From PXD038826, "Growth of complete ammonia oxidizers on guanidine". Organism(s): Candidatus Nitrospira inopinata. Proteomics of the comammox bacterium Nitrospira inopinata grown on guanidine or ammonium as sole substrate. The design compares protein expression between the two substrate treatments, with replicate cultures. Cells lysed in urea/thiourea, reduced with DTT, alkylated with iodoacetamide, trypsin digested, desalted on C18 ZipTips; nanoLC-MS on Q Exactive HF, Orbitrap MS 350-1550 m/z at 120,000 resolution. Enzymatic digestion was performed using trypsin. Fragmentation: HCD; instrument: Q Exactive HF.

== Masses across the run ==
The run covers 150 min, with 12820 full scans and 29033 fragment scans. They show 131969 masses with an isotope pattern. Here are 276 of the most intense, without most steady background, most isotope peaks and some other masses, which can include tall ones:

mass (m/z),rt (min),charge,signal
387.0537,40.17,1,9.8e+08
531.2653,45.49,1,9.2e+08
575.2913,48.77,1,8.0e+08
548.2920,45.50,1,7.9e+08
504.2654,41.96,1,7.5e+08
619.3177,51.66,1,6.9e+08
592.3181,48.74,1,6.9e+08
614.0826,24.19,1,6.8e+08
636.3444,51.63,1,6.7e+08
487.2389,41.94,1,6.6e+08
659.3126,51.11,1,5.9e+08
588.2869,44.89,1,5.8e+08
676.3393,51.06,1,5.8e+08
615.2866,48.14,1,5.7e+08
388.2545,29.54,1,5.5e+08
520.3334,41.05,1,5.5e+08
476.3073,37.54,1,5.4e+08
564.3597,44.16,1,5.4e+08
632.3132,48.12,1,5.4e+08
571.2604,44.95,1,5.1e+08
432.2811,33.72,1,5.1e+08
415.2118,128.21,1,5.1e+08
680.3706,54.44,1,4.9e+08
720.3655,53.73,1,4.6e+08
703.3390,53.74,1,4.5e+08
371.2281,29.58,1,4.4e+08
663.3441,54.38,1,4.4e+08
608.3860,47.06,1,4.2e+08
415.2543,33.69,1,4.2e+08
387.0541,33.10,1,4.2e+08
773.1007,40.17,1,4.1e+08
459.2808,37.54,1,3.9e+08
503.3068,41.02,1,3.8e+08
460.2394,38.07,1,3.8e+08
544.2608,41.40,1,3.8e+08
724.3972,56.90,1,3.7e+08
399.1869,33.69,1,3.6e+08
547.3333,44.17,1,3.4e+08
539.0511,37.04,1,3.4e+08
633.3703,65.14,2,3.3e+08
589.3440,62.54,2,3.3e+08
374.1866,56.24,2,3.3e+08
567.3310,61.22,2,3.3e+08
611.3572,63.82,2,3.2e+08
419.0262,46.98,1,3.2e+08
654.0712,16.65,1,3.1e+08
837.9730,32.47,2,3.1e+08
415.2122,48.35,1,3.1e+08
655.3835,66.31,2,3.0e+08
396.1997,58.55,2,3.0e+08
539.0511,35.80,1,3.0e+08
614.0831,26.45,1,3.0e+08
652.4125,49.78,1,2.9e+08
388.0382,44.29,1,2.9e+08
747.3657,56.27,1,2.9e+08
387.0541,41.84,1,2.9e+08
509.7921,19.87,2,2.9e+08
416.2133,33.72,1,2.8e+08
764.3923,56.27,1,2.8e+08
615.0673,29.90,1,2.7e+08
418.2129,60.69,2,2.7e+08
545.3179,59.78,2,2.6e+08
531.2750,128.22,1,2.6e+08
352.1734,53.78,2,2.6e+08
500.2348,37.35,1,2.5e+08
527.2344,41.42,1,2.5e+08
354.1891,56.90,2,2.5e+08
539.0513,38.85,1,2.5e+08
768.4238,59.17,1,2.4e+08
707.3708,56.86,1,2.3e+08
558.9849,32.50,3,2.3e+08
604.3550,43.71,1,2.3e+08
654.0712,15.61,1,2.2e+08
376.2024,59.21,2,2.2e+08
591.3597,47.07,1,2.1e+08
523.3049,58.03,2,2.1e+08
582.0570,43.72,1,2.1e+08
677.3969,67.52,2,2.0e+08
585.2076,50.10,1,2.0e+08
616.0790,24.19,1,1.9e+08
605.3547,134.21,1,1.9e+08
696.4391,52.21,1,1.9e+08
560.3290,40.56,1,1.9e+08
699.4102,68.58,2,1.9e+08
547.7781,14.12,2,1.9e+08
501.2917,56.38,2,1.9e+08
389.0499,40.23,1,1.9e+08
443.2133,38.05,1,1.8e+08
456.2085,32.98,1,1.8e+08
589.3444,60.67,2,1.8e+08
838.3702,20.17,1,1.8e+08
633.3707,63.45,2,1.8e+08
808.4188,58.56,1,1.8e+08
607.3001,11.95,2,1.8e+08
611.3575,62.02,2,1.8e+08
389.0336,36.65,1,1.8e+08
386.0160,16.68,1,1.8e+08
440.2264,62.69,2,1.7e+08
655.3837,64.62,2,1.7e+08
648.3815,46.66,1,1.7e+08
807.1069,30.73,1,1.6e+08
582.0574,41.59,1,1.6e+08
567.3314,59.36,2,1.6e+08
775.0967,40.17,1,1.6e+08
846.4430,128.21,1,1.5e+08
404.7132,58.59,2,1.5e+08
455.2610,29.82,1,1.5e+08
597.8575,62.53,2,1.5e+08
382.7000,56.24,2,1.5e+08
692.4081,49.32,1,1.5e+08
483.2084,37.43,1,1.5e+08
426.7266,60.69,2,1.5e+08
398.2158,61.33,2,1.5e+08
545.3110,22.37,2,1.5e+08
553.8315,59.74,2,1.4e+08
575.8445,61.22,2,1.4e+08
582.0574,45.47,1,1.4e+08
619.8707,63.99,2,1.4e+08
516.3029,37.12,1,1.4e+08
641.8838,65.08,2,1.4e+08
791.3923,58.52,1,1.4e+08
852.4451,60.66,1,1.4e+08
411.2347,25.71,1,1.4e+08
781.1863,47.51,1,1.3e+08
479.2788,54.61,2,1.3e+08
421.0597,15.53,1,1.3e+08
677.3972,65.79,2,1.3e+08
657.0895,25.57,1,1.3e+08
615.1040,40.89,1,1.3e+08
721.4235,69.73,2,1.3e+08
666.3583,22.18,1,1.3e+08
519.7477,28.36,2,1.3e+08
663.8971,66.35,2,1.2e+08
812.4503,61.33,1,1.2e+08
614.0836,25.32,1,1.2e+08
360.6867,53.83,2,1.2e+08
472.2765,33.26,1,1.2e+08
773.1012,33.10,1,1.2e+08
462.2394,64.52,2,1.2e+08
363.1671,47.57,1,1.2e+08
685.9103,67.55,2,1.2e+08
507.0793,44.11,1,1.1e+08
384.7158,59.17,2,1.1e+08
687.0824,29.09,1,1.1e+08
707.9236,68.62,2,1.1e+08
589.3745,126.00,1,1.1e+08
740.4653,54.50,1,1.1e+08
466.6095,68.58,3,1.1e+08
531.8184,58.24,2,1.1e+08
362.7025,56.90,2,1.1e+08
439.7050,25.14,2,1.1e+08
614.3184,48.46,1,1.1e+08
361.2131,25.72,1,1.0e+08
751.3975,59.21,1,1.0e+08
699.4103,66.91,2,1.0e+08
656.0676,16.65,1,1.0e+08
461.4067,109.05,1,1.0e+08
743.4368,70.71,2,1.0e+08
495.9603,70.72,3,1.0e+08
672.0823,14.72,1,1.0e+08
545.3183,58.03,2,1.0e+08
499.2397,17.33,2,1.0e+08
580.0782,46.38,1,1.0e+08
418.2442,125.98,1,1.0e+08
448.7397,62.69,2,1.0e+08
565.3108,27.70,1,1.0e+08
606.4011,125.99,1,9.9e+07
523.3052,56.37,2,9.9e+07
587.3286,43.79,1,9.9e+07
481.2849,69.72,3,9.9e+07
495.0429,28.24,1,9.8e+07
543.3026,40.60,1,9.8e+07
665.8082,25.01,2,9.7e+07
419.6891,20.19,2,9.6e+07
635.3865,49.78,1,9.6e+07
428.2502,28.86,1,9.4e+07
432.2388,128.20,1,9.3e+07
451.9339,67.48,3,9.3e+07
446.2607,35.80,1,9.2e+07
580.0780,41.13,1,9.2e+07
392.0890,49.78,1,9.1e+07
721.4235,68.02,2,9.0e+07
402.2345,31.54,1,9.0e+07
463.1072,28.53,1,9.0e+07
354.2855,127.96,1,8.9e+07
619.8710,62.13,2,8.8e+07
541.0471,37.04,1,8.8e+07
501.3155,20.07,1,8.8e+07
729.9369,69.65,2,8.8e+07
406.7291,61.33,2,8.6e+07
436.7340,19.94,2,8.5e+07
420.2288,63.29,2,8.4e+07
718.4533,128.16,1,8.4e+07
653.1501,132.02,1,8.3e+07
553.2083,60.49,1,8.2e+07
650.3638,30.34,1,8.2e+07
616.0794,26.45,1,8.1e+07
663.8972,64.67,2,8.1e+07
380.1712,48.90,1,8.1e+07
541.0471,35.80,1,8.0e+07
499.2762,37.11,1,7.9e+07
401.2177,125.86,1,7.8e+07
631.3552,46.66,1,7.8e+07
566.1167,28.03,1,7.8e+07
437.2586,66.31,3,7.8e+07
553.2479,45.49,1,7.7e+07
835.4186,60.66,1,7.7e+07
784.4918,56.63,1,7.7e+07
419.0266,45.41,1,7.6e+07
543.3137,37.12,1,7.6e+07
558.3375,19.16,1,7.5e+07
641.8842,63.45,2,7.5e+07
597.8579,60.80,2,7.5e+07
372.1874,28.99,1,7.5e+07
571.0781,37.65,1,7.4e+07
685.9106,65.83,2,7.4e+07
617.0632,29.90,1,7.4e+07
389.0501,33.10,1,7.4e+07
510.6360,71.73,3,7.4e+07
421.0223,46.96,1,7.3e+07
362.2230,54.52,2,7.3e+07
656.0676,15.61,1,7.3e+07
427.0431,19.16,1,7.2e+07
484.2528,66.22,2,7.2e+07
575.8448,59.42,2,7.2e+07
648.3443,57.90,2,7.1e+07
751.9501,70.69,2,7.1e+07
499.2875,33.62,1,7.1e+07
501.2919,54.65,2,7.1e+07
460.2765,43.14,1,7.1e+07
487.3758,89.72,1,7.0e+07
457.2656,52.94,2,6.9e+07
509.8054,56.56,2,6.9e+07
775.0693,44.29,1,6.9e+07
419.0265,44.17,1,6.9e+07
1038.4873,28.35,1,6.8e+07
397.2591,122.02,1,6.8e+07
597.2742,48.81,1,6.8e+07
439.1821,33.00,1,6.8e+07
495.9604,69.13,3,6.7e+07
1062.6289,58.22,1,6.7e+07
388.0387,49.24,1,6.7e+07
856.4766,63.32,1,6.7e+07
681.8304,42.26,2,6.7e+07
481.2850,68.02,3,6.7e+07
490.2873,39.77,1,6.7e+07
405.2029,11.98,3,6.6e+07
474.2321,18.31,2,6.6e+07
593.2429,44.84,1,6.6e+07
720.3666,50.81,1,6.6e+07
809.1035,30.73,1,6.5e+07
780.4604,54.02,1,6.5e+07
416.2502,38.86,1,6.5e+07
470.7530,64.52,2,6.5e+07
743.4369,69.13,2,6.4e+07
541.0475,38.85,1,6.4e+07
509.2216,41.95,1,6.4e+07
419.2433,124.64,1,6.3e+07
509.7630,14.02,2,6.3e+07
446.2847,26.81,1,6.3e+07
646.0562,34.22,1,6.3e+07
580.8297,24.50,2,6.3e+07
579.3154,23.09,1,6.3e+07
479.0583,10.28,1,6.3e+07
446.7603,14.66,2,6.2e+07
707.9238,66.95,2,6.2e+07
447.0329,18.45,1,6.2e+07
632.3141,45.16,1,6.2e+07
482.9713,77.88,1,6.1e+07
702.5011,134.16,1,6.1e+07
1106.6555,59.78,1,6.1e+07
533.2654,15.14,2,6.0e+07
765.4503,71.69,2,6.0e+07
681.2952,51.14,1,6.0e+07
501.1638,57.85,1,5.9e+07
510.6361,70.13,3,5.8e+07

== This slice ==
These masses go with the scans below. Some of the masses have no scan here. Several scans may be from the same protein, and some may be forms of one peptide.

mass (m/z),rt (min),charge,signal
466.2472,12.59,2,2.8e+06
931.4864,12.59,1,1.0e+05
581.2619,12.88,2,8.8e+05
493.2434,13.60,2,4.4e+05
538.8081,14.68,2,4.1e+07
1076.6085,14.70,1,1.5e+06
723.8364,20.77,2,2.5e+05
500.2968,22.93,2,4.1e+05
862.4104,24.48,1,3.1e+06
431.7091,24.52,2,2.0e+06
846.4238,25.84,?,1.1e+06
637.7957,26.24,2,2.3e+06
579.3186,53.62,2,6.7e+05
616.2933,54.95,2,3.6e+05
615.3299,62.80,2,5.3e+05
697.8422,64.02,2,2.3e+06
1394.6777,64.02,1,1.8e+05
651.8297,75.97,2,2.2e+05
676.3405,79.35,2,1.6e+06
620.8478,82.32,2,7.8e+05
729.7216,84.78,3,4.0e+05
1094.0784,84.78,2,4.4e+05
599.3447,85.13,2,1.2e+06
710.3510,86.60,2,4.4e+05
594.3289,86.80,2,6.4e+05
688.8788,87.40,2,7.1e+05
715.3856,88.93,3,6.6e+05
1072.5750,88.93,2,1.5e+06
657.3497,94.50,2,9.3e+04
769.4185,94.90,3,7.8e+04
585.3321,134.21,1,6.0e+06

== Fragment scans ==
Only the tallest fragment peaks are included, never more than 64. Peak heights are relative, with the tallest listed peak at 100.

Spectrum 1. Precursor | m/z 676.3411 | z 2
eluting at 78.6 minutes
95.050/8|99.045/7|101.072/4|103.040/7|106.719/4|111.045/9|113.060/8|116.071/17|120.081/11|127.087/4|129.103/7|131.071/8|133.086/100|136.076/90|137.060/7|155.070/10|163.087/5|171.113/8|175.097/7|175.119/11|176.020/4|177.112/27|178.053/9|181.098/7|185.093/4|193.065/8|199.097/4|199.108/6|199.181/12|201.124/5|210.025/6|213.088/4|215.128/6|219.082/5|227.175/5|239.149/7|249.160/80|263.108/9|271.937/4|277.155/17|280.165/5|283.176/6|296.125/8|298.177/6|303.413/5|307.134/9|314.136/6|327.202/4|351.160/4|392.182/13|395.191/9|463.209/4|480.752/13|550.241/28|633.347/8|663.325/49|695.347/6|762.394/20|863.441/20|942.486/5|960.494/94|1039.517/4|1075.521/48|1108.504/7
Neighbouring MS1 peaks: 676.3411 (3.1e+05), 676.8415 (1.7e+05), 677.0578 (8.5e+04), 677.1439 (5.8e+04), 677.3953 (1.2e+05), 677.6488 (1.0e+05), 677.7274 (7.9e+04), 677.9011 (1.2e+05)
Identified fragments:
ion	m/z
y1	175.119
y3	463.209
y4	550.241
y5	663.325
y6	762.394
y7	863.441
y8	960.494
y8²⁺	480.752
y9	1075.521
b2	277.155
b3	392.182
y8-H2O	942.486
a2	249.160
internal PT-CO	171.113
internal PT-H2O	181.098
internal DP-CO	185.093
internal PT	199.108
internal TV	201.124
internal DP	213.088
internal PTV-H2O	280.165
internal DPT-H2O	296.125
internal PTV	298.177
internal DPT	314.136
immonium Q	101.072
immonium Y	136.076
Best hit: YIDPTVLSQC(+57.02)R, 0.99
Source protein: Putative ABC-type transport system, ATPase and permease component (NITINOP_0489, A0A0S4KQ57, Candidatus Nitrospira)

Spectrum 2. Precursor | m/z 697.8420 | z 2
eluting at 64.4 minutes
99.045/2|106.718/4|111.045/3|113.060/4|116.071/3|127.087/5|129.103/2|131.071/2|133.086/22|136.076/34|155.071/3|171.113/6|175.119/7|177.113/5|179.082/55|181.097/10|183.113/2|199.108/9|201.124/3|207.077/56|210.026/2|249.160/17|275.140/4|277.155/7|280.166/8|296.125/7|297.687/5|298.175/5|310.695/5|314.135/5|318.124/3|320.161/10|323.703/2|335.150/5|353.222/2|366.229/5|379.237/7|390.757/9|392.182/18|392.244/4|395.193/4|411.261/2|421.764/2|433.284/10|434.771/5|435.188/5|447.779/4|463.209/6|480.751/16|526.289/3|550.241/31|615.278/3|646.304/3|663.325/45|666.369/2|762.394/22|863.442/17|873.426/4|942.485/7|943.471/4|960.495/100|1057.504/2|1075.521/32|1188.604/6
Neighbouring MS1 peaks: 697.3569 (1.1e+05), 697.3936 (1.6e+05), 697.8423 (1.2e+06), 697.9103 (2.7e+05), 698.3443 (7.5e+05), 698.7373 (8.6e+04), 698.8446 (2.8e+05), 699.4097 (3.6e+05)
Against scan 1, the neutral mass is about 43.00 Da heavier. The peaks in common include that scan's y3, y4, y5, y6, y7, y8, y8²⁺ and y9. Moved by the same mass: that scan's b2 to 320.161, b3 to 435.188.
Identified fragments:
ion	m/z
y1	175.119
y2	335.150
y3	463.209
y4	550.241
y5	663.325
y6	762.394
y7	863.442
y8	960.495
y8²⁺	480.751
y9	1075.521
y10	1188.604
b1	207.077
b2	320.161
b3	435.188
y2-NH3	318.124
y5-NH3	646.304
y8-H2O	942.485
y8-NH3	943.471
y9-H2O	1057.504
b5-H2O	615.278
a1	179.082
internal PT-CO	171.113
internal PT-H2O	181.097
internal TV-H2O	183.113
internal PT	199.108
internal TV	201.124
internal PTV-H2O	280.166
internal DPT-H2O	296.125
internal PTV	298.175
internal DPT	314.135
internal PTVL	411.261
immonium Y	136.076
Best hit: (+43.01)-YIDPTVLSQC(+57.02)R, 0.90
Source protein: Putative ABC-type transport system, ATPase and permease component (NITINOP_0489, A0A0S4KQ57, Candidatus Nitrospira)

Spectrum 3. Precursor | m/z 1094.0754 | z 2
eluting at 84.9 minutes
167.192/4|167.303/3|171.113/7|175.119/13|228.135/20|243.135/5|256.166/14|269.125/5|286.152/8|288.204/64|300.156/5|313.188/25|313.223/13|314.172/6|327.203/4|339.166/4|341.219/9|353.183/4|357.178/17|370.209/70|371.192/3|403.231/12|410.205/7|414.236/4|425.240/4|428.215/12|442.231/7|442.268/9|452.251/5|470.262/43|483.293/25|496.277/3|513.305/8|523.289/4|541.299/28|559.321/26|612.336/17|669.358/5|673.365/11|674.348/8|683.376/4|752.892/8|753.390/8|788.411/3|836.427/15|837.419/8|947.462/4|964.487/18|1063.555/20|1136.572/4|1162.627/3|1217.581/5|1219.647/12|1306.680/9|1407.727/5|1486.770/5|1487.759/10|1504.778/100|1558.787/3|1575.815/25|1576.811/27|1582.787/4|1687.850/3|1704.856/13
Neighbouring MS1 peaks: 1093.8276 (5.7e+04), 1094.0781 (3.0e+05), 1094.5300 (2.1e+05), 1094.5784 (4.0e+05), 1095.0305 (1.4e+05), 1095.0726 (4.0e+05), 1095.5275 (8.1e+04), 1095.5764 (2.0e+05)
Identified fragments:
ion	m/z
y1	175.119
y2	288.204
y3	403.231
y5	559.321
y6	673.365
y7	836.427
y8	964.487
y9	1063.555
y10	1162.627
y11	1219.647
y12	1306.680
y13	1407.727
y14	1504.778
y14²⁺	752.892
y15	1575.815
y15²⁺	788.411
y16	1704.856
b2	256.166
b3	313.188
b4	370.209
b5	483.293
b6	612.336
b7	683.376
y8-NH3	947.462
y14-H2O	1486.770
y14-NH3	1487.759
y15-NH3	1558.787
internal LG	171.113
internal VQ	228.135
internal LE	243.135
internal GLE	300.156
internal LEA	314.172
internal VVQ	327.203
internal LGGL	341.219
internal GGLE	357.178
internal GLEA	371.192
internal PTSGV	442.231
internal PTSGVV	541.299
y14²⁺ 13C	753.390
y15 13C	1576.811
Best hit: (+43.01)-VLGGLEAPTSGVVQYNGVDLR, 0.90
Source protein: Putative ABC-type transport system, ATPase and permease component (NITINOP_0489, A0A0S4KQ57, Candidatus Nitrospira)

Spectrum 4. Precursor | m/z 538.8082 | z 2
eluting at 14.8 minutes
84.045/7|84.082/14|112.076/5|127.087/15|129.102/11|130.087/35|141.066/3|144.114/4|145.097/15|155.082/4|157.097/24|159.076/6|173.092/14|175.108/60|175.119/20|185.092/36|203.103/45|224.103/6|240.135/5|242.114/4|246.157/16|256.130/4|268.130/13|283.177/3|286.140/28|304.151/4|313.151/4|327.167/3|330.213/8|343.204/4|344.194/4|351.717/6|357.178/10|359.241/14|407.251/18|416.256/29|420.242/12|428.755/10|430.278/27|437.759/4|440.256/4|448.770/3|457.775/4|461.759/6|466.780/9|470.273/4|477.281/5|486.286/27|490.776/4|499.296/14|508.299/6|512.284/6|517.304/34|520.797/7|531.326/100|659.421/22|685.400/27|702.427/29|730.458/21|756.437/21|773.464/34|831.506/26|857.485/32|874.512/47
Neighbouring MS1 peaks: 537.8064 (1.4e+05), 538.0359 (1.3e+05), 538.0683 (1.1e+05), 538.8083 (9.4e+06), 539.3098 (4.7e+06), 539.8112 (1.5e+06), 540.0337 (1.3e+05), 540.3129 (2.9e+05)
Identified fragments:
ion	m/z
y1	175.119
y2	246.157
y3	359.241
y4	430.278
y5	531.326
y6	702.427
y6²⁺	351.717
y7	773.464
y8	874.512
y8²⁺	437.759
b2	203.103
b3	304.151
y6-NH3	685.400
y6-NH3²⁺	343.204
y7-NH3	756.437
y8-NH3	857.485
y8-H2O²⁺	428.755
b2-H2O	185.092
b3-H2O	286.140
b4-H2O	357.178
a2	175.108
internal TA-CO	145.097
internal TA-H2O	155.082
internal TA	173.092
internal TAK(+43.01)	344.194
Best hit: TTTAK(+43.01)TALAR, 0.90
Source protein: Putative ABC-type transport system, ATPase and permease component (NITINOP_0489, A0A0S4KQ57, Candidatus Nitrospira)

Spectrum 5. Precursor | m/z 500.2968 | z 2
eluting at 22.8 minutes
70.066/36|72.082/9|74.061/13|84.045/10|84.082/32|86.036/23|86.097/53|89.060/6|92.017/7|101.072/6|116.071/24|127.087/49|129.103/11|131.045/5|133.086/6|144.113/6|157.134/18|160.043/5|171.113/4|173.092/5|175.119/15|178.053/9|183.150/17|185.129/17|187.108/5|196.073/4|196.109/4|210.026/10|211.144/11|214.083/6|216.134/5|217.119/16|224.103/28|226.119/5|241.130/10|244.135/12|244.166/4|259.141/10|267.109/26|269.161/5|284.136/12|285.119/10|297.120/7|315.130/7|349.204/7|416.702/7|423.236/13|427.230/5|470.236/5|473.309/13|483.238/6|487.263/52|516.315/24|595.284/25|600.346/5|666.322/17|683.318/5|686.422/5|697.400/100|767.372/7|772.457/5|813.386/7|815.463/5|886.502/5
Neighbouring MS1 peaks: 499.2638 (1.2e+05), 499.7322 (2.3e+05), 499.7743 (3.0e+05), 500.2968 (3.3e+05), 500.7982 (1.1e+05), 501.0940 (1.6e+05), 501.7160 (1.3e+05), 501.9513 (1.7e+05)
Identified fragments:
ion	m/z
y4	516.315
y6	686.422
y7	815.463
y8	886.502
b2	185.129
y1-H2O	129.103
a2	157.134
immonium P	70.066
immonium T	74.061
immonium E-H2O	84.045
immonium K-NH3	84.082
immonium L/I	86.097
Best hit: IAEGIPK(+43.01)TK, 0.50; IAEGIPKTK(+43.01), 0.20
These differ only in where the modification sits.
Source protein: Putative Cytochrome c (NITINOP_2166, A0A0S4KZJ0, Candidatus Nitrospira), if the peptide is right

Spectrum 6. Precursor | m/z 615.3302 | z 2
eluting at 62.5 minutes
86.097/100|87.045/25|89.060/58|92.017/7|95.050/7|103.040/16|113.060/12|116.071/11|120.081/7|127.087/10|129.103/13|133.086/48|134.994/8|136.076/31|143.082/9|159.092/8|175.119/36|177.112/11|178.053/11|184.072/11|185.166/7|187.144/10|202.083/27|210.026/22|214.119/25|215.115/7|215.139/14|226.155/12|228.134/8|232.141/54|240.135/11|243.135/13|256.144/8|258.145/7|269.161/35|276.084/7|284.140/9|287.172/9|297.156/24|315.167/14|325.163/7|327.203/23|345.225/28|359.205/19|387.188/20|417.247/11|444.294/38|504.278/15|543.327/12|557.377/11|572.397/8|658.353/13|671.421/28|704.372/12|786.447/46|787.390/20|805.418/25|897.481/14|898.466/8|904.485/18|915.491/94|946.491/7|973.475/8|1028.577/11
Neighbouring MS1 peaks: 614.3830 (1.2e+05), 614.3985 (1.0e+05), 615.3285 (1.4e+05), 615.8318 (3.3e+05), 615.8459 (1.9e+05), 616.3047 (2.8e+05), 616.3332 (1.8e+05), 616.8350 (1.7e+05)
Identified fragments:
ion	m/z
y1	175.119
y2	232.141
y3	345.225
y4	444.294
y5	557.377
y6	671.421
y7	786.447
y8	915.491
y9	1028.577
b2	202.083
b3	315.167
y2-NH3	215.115
y8-H2O	897.481
y8-NH3	898.466
b2-H2O	184.072
b3-H2O	297.156
a3	287.172
internal TI-CO	187.144
internal TI	215.139
internal NI	228.134
internal IE	243.135
internal NIV	327.203
immonium L/I	86.097
Best hit: (+43.01)-GTIEDNIVLGR, 0.85
Source protein: Putative ABC-type transport system, ATPase and permease component (NITINOP_0489, A0A0S4KQ57, Candidatus Nitrospira)

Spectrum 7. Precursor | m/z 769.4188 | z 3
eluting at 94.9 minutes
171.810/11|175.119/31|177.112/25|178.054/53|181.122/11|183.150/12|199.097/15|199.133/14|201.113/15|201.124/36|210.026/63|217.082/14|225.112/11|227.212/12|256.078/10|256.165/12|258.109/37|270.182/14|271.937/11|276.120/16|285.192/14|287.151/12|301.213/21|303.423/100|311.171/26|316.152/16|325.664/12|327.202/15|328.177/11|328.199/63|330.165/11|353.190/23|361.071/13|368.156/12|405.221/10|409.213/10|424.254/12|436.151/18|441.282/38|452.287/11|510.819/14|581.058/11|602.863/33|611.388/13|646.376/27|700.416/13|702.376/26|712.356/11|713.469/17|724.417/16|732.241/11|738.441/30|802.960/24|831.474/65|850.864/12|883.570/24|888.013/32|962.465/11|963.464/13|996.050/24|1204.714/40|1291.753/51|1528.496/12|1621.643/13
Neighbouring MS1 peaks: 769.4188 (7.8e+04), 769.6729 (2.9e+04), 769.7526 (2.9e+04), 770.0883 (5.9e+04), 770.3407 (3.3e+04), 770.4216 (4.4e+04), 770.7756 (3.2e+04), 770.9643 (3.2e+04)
Identified fragments:
ion	m/z
y1	175.119
y6	713.469
y8	883.570
y9²⁺	510.819
y11	1204.714
y11²⁺	602.863
y12	1291.753
y12²⁺	646.376
y14²⁺	738.441
y15²⁺	802.960
y16²⁺	831.474
y17²⁺	888.013
y19²⁺	996.050
b3	316.152
internal GEA	258.109
internal ISE	330.165
Best hit: SDISELGEAISPSHAVQILLAR, 0.98
Source protein: Putative ABC-type transport system, ATPase and permease component (NITINOP_0489, A0A0S4KQ57, Candidatus Nitrospira)

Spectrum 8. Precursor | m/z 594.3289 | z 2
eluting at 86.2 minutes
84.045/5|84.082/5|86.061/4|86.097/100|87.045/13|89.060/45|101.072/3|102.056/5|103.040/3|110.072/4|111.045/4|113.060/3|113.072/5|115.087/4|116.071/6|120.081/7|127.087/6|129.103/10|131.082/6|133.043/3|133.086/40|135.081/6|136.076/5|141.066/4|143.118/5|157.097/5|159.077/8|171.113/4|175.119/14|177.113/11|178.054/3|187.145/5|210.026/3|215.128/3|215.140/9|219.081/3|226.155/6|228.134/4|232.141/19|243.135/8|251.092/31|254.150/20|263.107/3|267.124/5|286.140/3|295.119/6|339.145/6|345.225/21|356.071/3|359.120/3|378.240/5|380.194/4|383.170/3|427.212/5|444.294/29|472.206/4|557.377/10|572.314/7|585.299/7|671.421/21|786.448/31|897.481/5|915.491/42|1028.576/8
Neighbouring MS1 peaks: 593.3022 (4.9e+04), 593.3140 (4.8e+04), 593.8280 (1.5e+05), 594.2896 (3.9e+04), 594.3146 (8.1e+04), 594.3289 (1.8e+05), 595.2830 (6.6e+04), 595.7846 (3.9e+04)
Identified fragments:
ion	m/z
y1	175.119
y2	232.141
y3	345.225
y4	444.294
y5	557.377
y6	671.421
y7	786.448
y8	915.491
y9	1028.576
b2	159.077
y8-H2O	897.481
b2-H2O	141.066
b3-H2O	254.150
a2	131.082
internal LG-CO	143.118
internal LG	171.113
internal TI-CO	187.145
internal TI	215.140
internal NI	228.134
internal IE	243.135
internal EDN	359.120
internal IEDN	472.206
immonium E-H2O	84.045
immonium L/I	86.097
immonium E	102.056
Best hit: GTIEDNIVLGR with an M+1 precursor, 0.99
Source protein: Putative ABC-type transport system, ATPase and permease component (NITINOP_0489, A0A0S4KQ57, Candidatus Nitrospira)

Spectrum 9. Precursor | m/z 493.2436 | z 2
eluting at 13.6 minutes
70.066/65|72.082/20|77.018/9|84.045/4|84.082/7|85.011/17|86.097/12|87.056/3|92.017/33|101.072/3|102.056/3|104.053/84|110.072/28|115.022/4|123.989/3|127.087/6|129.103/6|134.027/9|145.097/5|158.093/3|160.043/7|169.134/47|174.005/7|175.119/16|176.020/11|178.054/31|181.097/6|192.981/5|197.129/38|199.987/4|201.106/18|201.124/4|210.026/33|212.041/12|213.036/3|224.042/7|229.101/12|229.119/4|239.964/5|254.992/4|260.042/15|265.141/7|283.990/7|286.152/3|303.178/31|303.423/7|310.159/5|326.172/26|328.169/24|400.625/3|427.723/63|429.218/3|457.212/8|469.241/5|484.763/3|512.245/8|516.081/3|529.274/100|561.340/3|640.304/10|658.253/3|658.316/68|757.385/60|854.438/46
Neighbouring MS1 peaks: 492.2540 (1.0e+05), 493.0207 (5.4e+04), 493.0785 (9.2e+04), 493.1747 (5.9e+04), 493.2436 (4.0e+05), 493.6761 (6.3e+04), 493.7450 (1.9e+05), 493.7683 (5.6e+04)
Identified fragments:
ion	m/z
y1	175.119
y2	303.178
y4	529.274
y4²⁺	265.141
y5	658.316
y6	757.385
y7	854.438
y7²⁺	427.723
b2	229.101
b3	328.169
b4	457.212
y1-NH3	158.093
y2-NH3	286.152
y4-NH3	512.245
y5-H2O	640.304
b3-H2O	310.159
a2	201.106
a4	429.218
internal PV-CO	169.134
internal PV	197.129
internal VE-CO	201.124
internal VE	229.119
internal PVE	326.172
immonium P	70.066
immonium V	72.082
immonium E-H2O	84.045
immonium Q	101.072
immonium E	102.056
immonium M	104.053
Best hit: MPVEPEQR, 0.95
Source protein: Putative Peptidase M16 (NITINOP_1496, A0A0S4KQ42, Candidatus Nitrospira)

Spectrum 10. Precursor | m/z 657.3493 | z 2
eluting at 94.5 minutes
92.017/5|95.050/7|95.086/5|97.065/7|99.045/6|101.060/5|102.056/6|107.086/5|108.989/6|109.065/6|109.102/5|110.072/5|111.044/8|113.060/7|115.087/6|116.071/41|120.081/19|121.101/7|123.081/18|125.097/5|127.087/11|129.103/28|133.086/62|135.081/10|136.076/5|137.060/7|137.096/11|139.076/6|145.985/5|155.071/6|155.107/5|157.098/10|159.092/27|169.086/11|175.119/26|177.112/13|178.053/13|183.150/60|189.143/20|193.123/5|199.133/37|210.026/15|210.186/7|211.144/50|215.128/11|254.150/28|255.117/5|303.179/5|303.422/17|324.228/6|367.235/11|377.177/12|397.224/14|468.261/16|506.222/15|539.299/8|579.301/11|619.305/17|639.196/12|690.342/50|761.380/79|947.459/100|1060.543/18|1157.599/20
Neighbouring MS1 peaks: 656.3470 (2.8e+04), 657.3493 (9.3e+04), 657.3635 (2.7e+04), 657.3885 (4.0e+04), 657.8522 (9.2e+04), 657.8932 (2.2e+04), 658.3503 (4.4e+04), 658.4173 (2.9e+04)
Identified fragments:
ion	m/z
y1	175.119
y3	377.177
y4	506.222
y5	619.305
y6	690.342
y7	761.380
y8	947.459
y9	1060.543
y10	1157.599
y10²⁺	579.301
b1	157.098
b2	254.150
b3	367.235
a1	129.103
internal PL-CO	183.150
internal PL	211.144
internal PLW	397.224
internal PLWA	468.261
internal PLWAA	539.299
immonium E	102.056
immonium W	159.092
Best hit: (+43.01)-LPLWAAIESDR, 0.85
Source protein: Putative Peptidase M16 (NITINOP_1496, A0A0S4KQ42, Candidatus Nitrospira)

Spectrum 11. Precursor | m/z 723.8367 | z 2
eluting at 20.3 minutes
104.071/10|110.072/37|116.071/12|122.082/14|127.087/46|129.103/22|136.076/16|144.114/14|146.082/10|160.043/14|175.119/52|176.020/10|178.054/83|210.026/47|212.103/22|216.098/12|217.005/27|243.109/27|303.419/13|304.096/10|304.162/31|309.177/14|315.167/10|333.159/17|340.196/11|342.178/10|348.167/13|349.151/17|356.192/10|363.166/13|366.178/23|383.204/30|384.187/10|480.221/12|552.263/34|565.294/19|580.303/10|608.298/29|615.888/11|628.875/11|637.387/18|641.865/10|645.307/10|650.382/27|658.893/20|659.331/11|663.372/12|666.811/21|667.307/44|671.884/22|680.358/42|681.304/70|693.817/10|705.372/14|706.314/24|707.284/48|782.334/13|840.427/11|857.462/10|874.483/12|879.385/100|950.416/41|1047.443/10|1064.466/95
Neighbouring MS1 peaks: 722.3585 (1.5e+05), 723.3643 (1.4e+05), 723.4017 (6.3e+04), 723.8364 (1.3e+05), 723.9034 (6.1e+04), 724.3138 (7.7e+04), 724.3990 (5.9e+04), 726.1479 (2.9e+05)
Identified fragments:
ion	m/z
y1	175.119
y2	304.162
y5	667.307
y6	782.334
y7	879.385
y8	950.416
y9	1064.466
y11²⁺	666.811
b2	212.103
b3	383.204
y9-NH3	1047.443
b3-NH3	366.178
b4-NH3	480.221
immonium Y	136.076
Best hit: NPK(+43.01)NAPDAYEER, 0.90
Source protein: Tll0287-like domain-containing protein (NITINOP_0034, A0A0S4KKU3, Candidatus Nitrospira)

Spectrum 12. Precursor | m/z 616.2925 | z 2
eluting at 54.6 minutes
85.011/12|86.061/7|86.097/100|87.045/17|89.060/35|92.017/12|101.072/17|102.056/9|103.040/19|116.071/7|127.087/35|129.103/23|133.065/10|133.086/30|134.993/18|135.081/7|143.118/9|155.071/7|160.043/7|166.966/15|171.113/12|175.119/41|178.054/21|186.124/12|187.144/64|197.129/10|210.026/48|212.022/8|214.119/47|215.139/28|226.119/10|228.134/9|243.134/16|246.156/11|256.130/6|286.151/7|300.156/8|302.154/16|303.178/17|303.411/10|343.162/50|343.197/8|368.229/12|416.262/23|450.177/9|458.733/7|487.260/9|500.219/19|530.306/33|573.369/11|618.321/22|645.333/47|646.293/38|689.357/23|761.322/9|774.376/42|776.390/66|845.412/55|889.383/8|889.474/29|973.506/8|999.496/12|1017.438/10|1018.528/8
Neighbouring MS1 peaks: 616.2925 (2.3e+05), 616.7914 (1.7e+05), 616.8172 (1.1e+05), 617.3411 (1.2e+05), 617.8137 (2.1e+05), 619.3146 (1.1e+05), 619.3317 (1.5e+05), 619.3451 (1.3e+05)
Identified fragments:
ion	m/z
y1	175.119
y3	450.177
y5	646.293
y6	761.322
y7	889.383
y8	1017.438
b2	215.139
b3	343.197
y8-H2O²⁺	500.219
b2-H2O	197.129
a2	187.144
immonium L/I	86.097
immonium Q	101.072
Best hit: TIQQDPVC(+57.02)DR, 0.99
Source protein: IPT/TIG domain-containing protein (NITINOP_2210, A0A0S4KVJ5, Candidatus Nitrospira)

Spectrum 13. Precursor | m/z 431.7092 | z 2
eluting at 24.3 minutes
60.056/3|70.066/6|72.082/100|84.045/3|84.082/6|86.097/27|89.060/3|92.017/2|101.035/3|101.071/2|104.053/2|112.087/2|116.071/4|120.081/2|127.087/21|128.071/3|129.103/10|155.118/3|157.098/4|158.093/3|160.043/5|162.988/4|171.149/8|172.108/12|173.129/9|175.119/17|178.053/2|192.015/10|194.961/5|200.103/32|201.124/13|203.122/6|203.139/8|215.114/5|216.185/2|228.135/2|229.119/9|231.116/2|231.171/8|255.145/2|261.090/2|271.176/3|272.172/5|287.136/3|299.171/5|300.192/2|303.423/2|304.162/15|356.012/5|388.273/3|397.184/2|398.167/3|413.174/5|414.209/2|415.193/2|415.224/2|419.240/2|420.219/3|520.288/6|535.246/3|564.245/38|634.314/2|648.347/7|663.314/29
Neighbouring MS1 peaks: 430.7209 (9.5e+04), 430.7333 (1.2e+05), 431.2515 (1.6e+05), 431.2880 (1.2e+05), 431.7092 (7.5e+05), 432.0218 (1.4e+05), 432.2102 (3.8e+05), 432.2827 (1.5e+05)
Identified fragments:
ion	m/z
y1	175.119
y2	304.162
y4	564.245
y5	663.314
b1	101.035
b2	200.103
b3	299.171
y1-NH3	158.093
y2-NH3	287.136
y3-H2O	415.193
a2	172.108
a3	271.176
internal VM-CO	203.122
internal VM	231.116
internal ME	261.090
immonium V	72.082
immonium E-H2O	84.045
immonium M	104.053
immonium R-NH3	112.087
Best hit: (+43.01)-GVVMEER, 0.85
Source protein: Putative Peptidase M16 (NITINOP_1496, A0A0S4KQ42, Candidatus Nitrospira)

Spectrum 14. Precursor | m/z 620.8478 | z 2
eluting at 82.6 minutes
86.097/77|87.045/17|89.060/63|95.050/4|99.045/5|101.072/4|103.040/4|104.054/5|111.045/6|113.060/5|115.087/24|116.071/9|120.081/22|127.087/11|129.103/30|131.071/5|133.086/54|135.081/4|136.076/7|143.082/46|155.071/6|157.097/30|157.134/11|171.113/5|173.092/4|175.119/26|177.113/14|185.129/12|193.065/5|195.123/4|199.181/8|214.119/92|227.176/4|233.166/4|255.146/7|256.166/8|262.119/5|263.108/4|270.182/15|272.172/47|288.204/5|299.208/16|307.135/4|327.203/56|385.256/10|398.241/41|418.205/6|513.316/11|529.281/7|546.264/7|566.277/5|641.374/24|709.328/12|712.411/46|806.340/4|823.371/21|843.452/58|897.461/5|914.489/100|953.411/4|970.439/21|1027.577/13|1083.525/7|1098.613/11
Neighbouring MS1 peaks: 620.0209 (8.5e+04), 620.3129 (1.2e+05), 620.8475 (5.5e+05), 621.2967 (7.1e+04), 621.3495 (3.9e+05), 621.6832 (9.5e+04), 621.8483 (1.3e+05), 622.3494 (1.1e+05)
Identified fragments:
ion	m/z
y1	175.119
y2	272.172
y3	385.256
y4	513.316
y5	641.374
y6	712.411
y7	843.452
y8	914.489
y9	1027.577
y10	1098.613
b1	143.082
b2	214.119
b3	327.203
b4	398.241
b5	529.281
y2-NH3	255.146
y8-NH3	897.461
a1	115.087
a3	299.208
internal AI-CO	157.134
internal AI	185.129
internal AIA	256.166
immonium L/I	86.097
immonium Q	101.072
immonium M	104.054
Best hit: (+43.01)-VAIAMAQQLPR, 0.90
Source protein: Putative ABC-type transport system, ATPase and permease component (NITINOP_0489, A0A0S4KQ57, Candidatus Nitrospira)

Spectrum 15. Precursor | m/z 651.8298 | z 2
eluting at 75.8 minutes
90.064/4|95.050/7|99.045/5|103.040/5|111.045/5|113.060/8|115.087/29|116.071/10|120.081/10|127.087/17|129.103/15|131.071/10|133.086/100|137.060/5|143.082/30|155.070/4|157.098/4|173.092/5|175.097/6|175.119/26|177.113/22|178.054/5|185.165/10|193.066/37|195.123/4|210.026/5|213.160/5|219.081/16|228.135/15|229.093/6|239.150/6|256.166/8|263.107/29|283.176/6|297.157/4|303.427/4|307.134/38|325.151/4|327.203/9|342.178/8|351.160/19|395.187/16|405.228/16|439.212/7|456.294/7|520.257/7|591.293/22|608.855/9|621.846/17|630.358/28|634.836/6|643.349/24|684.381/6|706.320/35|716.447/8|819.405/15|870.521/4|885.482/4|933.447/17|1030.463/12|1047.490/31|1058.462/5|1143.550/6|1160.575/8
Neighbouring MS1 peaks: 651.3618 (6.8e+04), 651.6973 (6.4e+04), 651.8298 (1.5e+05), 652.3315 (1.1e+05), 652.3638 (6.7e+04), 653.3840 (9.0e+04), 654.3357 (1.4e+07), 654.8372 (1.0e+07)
Identified fragments:
ion	m/z
y1	175.119
y3	405.228
y4	520.257
y5	591.293
y6	706.320
y7	819.405
y8	933.447
y9	1047.490
y10	1160.575
b1	143.082
b2	256.166
y9-NH3	1030.463
y10-NH3	1143.550
a1	115.087
internal INN	342.178
Best hit: (+43.01)-VINNLDADMVR, 0.85
Source protein: Putative Peptidase M16 (NITINOP_1496, A0A0S4KQ42, Candidatus Nitrospira)

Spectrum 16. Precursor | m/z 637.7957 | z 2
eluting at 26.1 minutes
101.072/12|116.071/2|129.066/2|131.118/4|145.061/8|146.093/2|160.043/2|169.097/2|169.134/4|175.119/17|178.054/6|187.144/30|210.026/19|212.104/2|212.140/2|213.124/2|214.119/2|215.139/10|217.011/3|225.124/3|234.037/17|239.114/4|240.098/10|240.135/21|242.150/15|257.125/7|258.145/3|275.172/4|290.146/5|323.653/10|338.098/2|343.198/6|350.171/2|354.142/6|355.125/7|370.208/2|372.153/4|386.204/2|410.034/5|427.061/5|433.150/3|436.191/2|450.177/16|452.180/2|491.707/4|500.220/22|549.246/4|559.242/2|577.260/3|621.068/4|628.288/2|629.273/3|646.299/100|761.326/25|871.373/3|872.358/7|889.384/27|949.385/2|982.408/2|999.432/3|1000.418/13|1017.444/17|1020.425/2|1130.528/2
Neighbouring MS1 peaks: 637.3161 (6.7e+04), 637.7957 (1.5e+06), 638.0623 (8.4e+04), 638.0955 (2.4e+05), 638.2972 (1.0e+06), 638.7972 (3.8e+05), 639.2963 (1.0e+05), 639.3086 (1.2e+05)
Against scan 12, this peptide measures about 43.01 Da heavier. The peaks in common include scan 12's y1, y3, y5, y6, y7 and y8. Moved by the same mass: scan 12's b2 to 258.145, b3 to 386.204.
Identified fragments:
ion	m/z
y1	175.119
y2	290.146
y3	450.177
y4	549.246
y5	646.299
y5²⁺	323.653
y6	761.326
y7	889.384
y8	1017.444
y9	1130.528
b1	145.061
b2	258.145
b3	386.204
y3-NH3	433.150
y5-H2O	628.288
y7-H2O	871.373
y7-NH3	872.358
y7-H2O²⁺	436.191
y8-H2O	999.432
y8-NH3	1000.418
y8-H2O²⁺	500.220
b2-H2O	240.135
internal IQ	242.150
internal QQ	257.125
internal IQQ	370.208
internal QQD	372.153
immonium Q	101.072
Best hit: (+43.01)-TIQQDPVC(+57.02)DR, 0.90
Source protein: IPT/TIG domain-containing protein (NITINOP_2210, A0A0S4KVJ5, Candidatus Nitrospira)

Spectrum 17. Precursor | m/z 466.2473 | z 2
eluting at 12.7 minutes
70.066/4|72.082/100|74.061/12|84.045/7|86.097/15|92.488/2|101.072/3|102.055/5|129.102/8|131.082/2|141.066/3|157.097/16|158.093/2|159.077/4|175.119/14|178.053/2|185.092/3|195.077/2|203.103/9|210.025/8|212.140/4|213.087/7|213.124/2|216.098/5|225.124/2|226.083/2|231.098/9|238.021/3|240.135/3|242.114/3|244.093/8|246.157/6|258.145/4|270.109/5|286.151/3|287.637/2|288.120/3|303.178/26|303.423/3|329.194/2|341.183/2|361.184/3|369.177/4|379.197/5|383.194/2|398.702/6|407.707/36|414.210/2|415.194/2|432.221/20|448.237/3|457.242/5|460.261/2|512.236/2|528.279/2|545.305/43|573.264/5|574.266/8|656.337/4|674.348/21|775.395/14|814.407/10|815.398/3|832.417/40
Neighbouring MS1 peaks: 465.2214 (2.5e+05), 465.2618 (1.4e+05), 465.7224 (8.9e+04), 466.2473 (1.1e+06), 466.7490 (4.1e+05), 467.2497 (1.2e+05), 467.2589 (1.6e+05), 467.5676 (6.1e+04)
Identified fragments:
ion	m/z
y1	175.119
y2	303.178
y3	432.221
y4	545.305
y5	674.348
y6	775.395
y7	832.417
b2	157.097
b3	258.145
y1-NH3	158.093
y2-NH3	286.151
y3-H2O	414.210
y3-NH3	415.194
y4-NH3	528.279
y5-H2O	656.337
y6-H2O²⁺	379.197
y7-H2O	814.407
y7-NH3	815.398
y7-H2O²⁺	407.707
b3-H2O	240.135
b4-H2O	369.177
a2	129.102
precursor-H2O²⁺	457.242
internal GT-CO	131.082
internal GT-H2O	141.066
internal GT	159.077
internal TE-CO	203.103
internal TE-H2O	213.087
internal TE	231.098
internal GTE-H2O	270.109
internal GTE	288.120
immonium V	72.082
immonium T	74.061
immonium E-H2O	84.045
immonium L/I	86.097
immonium Q	101.072
immonium E	102.055
Best hit: VGTELEQR, 0.99
Source protein: Putative Peptidase M16 (NITINOP_1496, A0A0S4KQ42, Candidatus Nitrospira)

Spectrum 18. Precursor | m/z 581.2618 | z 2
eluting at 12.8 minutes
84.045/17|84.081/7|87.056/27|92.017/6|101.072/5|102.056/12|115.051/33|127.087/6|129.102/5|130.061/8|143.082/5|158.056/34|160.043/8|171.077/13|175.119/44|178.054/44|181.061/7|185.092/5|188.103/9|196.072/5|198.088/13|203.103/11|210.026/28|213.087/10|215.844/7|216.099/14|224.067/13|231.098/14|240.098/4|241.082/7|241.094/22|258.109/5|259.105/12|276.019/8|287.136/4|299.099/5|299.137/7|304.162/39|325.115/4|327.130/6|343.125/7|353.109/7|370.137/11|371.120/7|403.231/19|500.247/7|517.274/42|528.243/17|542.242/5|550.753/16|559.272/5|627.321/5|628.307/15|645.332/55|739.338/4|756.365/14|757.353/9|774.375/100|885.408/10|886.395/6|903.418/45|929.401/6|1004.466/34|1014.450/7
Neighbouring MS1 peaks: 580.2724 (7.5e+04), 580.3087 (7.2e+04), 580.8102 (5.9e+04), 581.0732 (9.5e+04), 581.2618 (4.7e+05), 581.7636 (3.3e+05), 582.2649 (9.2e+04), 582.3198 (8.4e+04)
Identified fragments:
ion	m/z
y1	175.119
y2	304.162
y3	403.231
y4	517.274
y5	645.332
y6	774.375
y7	903.418
y8	1004.466
b1	158.056
b2	259.105
y2-NH3	287.136
y4-NH3	500.247
y5-H2O	627.321
y5-NH3	628.307
y6-H2O	756.365
y6-NH3	757.353
y7-H2O	885.408
y7-NH3	886.395
b2-H2O	241.094
b3-H2O	370.137
b3-NH3	371.120
a1	130.061
internal TE-CO	203.103
internal TE-H2O	213.087
internal TE	231.098
internal EQ-H2O	240.098
internal EQ	258.109
immonium E-H2O	84.045
immonium N	87.056
immonium Q	101.072
immonium E	102.056
Best hit: (+43.01)-NTEEQNVER, 0.90
Source protein: Lipoprotein (NITINOP_2189, A0A0S4KUY4, Candidatus Nitrospira)

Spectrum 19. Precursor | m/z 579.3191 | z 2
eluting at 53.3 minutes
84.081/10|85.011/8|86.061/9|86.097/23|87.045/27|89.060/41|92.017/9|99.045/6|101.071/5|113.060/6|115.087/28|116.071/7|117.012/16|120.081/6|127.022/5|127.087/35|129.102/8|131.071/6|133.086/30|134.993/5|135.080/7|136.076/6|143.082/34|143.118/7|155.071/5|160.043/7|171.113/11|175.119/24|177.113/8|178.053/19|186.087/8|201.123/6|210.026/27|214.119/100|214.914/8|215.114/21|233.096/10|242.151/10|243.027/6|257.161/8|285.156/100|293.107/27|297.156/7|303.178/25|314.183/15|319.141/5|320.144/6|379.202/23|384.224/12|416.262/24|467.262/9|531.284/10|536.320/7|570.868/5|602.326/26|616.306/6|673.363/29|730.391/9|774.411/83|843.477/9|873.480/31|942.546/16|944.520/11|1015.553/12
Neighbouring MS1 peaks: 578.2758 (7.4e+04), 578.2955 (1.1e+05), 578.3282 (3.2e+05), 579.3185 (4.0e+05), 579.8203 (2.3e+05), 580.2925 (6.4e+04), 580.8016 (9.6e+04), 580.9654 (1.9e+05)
Identified fragments:
ion	m/z
y1	175.119
y2	303.178
y3	416.262
y4	531.284
y5	602.326
y6	673.363
y7	774.411
y8	873.480
y9	944.520
y10	1015.553
b1	143.082
b2	214.119
b3	285.156
b4	384.224
b5-H2O	467.262
a1	115.087
a3	257.161
internal AV-CO	143.118
internal AV	171.113
internal VT	201.123
internal IQ	242.151
immonium L/I	86.097
immonium Q	101.071
Best hit: (+43.01)-VAAVTAADIQR, 0.90
Source protein: Putative Peptidase M16 (NITINOP_1496, A0A0S4KQ42, Candidatus Nitrospira)

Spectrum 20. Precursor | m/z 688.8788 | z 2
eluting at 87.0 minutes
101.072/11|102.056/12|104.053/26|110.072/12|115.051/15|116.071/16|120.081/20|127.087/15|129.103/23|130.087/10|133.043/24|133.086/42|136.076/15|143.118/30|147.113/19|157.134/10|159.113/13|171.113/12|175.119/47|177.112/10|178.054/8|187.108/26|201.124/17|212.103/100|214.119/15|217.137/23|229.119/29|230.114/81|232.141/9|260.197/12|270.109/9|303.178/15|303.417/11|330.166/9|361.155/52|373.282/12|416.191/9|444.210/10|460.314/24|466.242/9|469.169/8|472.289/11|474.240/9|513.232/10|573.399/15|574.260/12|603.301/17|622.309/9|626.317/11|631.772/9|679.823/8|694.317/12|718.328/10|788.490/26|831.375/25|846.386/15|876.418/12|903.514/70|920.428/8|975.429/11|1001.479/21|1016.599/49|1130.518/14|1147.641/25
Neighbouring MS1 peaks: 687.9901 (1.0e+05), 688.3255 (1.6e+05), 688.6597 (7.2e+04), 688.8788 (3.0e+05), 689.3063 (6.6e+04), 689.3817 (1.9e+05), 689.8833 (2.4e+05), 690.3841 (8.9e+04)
Identified fragments:
ion	m/z
y1	147.113
y2	260.197
y3	373.282
y4	460.314
y5	573.399
y7	788.490
y8	903.514
y9	1016.599
y10	1147.641
b2	230.114
b3	361.155
b4	474.240
y1-H2O	129.103
y1-NH3	130.087
b2-H2O	212.103
internal LS	201.124
internal ID	229.119
internal IDSQ	444.210
immonium Q	101.072
immonium M	104.053
Best hit: (+43.01)-SVMIDSQLSLLK, 0.90
Source protein: Putative ABC-type transport system, ATPase and permease component (NITINOP_0489, A0A0S4KQ57, Candidatus Nitrospira)

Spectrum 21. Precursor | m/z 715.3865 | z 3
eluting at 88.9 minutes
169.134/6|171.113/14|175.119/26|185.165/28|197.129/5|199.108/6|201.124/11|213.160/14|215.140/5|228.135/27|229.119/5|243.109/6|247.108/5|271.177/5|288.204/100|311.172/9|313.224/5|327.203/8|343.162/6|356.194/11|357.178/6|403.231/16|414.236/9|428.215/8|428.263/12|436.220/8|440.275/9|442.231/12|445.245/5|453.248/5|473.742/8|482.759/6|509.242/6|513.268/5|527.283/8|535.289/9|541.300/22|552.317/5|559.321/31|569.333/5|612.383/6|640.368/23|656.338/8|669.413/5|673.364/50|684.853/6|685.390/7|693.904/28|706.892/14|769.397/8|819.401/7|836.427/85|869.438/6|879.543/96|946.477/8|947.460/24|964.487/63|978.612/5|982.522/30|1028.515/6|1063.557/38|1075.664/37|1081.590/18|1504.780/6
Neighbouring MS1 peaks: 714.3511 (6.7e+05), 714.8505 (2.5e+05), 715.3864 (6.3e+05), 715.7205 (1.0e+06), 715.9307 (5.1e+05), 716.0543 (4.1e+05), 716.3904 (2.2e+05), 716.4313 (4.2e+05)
Against scan 3, this peptide measures about 43.00 Da lighter. Shared peaks include scan 3's y2, y3, y5, y6, y7, y8, y9 and y14. Moved by the same mass: scan 3's b4 to 327.203, b6 to 569.333, b7 to 640.368.
Identified fragments:
ion	m/z
y1	175.119
y2	288.204
y3	403.231
y5	559.321
y6	673.364
y7	836.427
y8	964.487
y9	1063.557
y14	1504.780
b2	213.160
b4	327.203
b6	569.333
b7	640.368
b11	982.522
b12	1081.590
y2-NH3	271.177
y6-NH3	656.338
y7-NH3	819.401
y8-H2O	946.477
y8-NH3	947.460
y8-H2O²⁺	473.742
a2	185.165
internal LG	171.113
internal PT	199.108
internal DL-CO	201.124
internal VQ	228.135
internal DL	229.119
internal PTSG	343.162
internal GGLE	357.178
internal PTSGV	442.231
internal PTSGVV	541.300
Best hit: VLGGLEAPTSGVVQYNGVDLR, 0.99
Source protein: Putative ABC-type transport system, ATPase and permease component (NITINOP_0489, A0A0S4KQ57, Candidatus Nitrospira)

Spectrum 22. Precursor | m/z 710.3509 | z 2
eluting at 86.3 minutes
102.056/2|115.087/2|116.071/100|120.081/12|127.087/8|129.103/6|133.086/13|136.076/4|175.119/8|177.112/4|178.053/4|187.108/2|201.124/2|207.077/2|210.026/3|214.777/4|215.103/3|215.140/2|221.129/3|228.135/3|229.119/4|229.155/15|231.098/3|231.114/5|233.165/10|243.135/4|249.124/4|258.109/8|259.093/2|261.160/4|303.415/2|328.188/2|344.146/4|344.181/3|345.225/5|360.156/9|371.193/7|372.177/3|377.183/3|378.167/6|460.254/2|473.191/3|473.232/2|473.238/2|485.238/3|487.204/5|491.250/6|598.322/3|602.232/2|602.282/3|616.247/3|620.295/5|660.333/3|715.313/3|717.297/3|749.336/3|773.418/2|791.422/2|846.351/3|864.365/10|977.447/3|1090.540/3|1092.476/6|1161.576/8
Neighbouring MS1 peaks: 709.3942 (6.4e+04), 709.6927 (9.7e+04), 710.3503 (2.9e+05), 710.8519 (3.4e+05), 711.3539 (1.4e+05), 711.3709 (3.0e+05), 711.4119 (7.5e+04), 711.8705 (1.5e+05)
Identified fragments:
ion	m/z
y1	116.071
y2	229.155
b2	249.124
b3	378.167
b4	491.250
b5	620.295
b6	749.336
b7	864.365
b8	977.447
b9	1092.476
b2-H2O	231.114
b3-H2O	360.156
b4-H2O	473.238
b5-H2O	602.282
b7-H2O	846.351
a2	221.129
internal DV-CO	187.108
internal DI-CO	201.124
internal DV	215.103
internal EL-CO	215.140
internal DI	229.119
internal TE	231.098
internal EL	243.135
internal EE	259.093
internal IDV	328.188
internal DID	344.146
internal TEL	344.181
internal ELE	372.177
internal EDID	473.191
internal LEED	487.204
immonium E	102.056
immonium F	120.081
Best hit: FTELEEDIDVLP, 0.99
Source protein: Putative ABC-type transport system, ATPase and permease component (NITINOP_0489, A0A0S4KQ57, Candidatus Nitrospira)

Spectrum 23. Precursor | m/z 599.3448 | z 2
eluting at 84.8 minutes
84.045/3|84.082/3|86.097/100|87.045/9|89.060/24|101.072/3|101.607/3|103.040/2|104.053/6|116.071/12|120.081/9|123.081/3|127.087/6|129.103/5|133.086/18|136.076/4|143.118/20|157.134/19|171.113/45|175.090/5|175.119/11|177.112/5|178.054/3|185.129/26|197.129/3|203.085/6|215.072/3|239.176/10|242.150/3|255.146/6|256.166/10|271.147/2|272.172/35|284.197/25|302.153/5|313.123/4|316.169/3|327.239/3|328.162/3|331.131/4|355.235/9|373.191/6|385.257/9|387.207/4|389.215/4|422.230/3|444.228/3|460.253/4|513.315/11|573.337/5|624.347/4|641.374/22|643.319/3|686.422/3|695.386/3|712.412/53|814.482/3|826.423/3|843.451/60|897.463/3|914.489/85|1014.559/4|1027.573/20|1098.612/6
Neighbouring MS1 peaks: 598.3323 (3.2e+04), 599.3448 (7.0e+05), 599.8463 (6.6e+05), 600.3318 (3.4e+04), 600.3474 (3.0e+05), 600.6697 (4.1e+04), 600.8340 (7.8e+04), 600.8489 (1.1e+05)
Against scan 14, the neutral mass is about 43.01 Da lighter. Shared peaks include scan 14's y3, y4, y5, y6, y7, y8, y9 and y10. Shifted by that mass: scan 14's b2 to 171.113, b3 to 284.197, b4 to 355.235.
Identified fragments:
ion	m/z
y1	175.119
y2	272.172
y3	385.257
y4	513.315
y5	641.374
y6	712.412
y7	843.451
y7²⁺	422.230
y8	914.489
y9	1027.573
y10	1098.612
b2	171.113
b3	284.197
b4	355.235
y2-NH3	255.146
y5-NH3	624.347
y6-NH3	695.386
y7-NH3	826.423
y8-NH3	897.463
a2	143.118
a4	327.239
internal AI-CO	157.134
internal AM-CO	175.090
internal AI	185.129
internal AM	203.085
internal QL	242.150
internal AIA	256.166
internal IAM	316.169
internal AQQ	328.162
internal AIAM	387.207
immonium Q-NH3	84.045
immonium L/I	86.097
immonium Q	101.072
immonium M	104.053
Best hit: VAIAMAQQLPR, 0.99
Source protein: Putative ABC-type transport system, ATPase and permease component (NITINOP_0489, A0A0S4KQ57, Candidatus Nitrospira)

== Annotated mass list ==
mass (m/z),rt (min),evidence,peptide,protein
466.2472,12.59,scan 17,VGTELEQR,Putative Peptidase M16 (A0A0S4KQ42)
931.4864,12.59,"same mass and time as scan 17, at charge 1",VGTELEQR,Putative Peptidase M16 (A0A0S4KQ42)
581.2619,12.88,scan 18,(+43.01)-NTEEQNVER,Lipoprotein (A0A0S4KUY4)
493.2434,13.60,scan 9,MPVEPEQR,Putative Peptidase M16 (A0A0S4KQ42)
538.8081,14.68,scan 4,TTTAK(+43.01)TALAR,"Putative ABC-type transport system, ATPase and permease component (A0A0S4KQ57)"
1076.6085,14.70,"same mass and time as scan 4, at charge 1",TTTAK(+43.01)TALAR,"Putative ABC-type transport system, ATPase and permease component (A0A0S4KQ57)"
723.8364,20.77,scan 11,NPK(+43.01)NAPDAYEER,Tll0287-like domain-containing protein (A0A0S4KKU3)
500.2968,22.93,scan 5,IAEGIPK(+43.01)TK (only a guess),"Putative Cytochrome c (A0A0S4KZJ0), if the peptide is right"
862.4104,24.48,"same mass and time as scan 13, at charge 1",(+43.01)-GVVMEER,Putative Peptidase M16 (A0A0S4KQ42)
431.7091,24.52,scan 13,(+43.01)-GVVMEER,Putative Peptidase M16 (A0A0S4KQ42)
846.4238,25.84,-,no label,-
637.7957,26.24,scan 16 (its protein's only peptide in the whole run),(+43.01)-TIQQDPVC(+57.02)DR,IPT/TIG domain-containing protein (A0A0S4KVJ5) (rests on one peptide)
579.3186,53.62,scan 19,(+43.01)-VAAVTAADIQR,Putative Peptidase M16 (A0A0S4KQ42)
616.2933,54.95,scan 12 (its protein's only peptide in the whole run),TIQQDPVC(+57.02)DR,IPT/TIG domain-containing protein (A0A0S4KVJ5) (rests on one peptide)
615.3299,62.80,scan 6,(+43.01)-GTIEDNIVLGR,"Putative ABC-type transport system, ATPase and permease component (A0A0S4KQ57)"
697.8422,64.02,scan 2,(+43.01)-YIDPTVLSQC(+57.02)R,"Putative ABC-type transport system, ATPase and permease component (A0A0S4KQ57)"
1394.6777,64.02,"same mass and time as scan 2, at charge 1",(+43.01)-YIDPTVLSQC(+57.02)R,"Putative ABC-type transport system, ATPase and permease component (A0A0S4KQ57)"
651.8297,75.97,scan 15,(+43.01)-VINNLDADMVR,Putative Peptidase M16 (A0A0S4KQ42)
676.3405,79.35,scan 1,YIDPTVLSQC(+57.02)R,"Putative ABC-type transport system, ATPase and permease component (A0A0S4KQ57)"
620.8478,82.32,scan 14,(+43.01)-VAIAMAQQLPR,"Putative ABC-type transport system, ATPase and permease component (A0A0S4KQ57)"
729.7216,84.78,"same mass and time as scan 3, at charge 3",(+43.01)-VLGGLEAPTSGVVQYNGVDLR,"Putative ABC-type transport system, ATPase and permease component (A0A0S4KQ57)"
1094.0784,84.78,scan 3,(+43.01)-VLGGLEAPTSGVVQYNGVDLR,"Putative ABC-type transport system, ATPase and permease component (A0A0S4KQ57)"
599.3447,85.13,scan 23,VAIAMAQQLPR,"Putative ABC-type transport system, ATPase and permease component (A0A0S4KQ57)"
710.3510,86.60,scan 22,FTELEEDIDVLP,"Putative ABC-type transport system, ATPase and permease component (A0A0S4KQ57)"
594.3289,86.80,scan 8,GTIEDNIVLGR with an M+1 precursor,"Putative ABC-type transport system, ATPase and permease component (A0A0S4KQ57)"
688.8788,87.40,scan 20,(+43.01)-SVMIDSQLSLLK,"Putative ABC-type transport system, ATPase and permease component (A0A0S4KQ57)"
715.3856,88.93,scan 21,VLGGLEAPTSGVVQYNGVDLR,"Putative ABC-type transport system, ATPase and permease component (A0A0S4KQ57)"
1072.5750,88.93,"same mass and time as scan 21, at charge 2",VLGGLEAPTSGVVQYNGVDLR,"Putative ABC-type transport system, ATPase and permease component (A0A0S4KQ57)"
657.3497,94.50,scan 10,(+43.01)-LPLWAAIESDR,Putative Peptidase M16 (A0A0S4KQ42)
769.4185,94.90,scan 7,SDISELGEAISPSHAVQILLAR,"Putative ABC-type transport system, ATPase and permease component (A0A0S4KQ57)"
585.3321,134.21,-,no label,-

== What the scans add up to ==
- Scans 1, 2, 3, 4, 6, 7, 8, 14, 20, 21, 22 and 23: 8 peptides of Putative ABC-type transport system, ATPase and permease component (NITINOP_0489, A0A0S4KQ57, Candidatus Nitrospira). These scans cover residues 104-114, 380-444, 458-469 and 474-495 of its 558 residues.
- Scans 9, 10, 13, 15, 17 and 19: 6 peptides of Putative Peptidase M16 (NITINOP_1496, A0A0S4KQ42, Candidatus Nitrospira). These scans cover residues 122-129, 203-213, 227-233, 325-332, 447-457 and 489-499 of its 533 residues.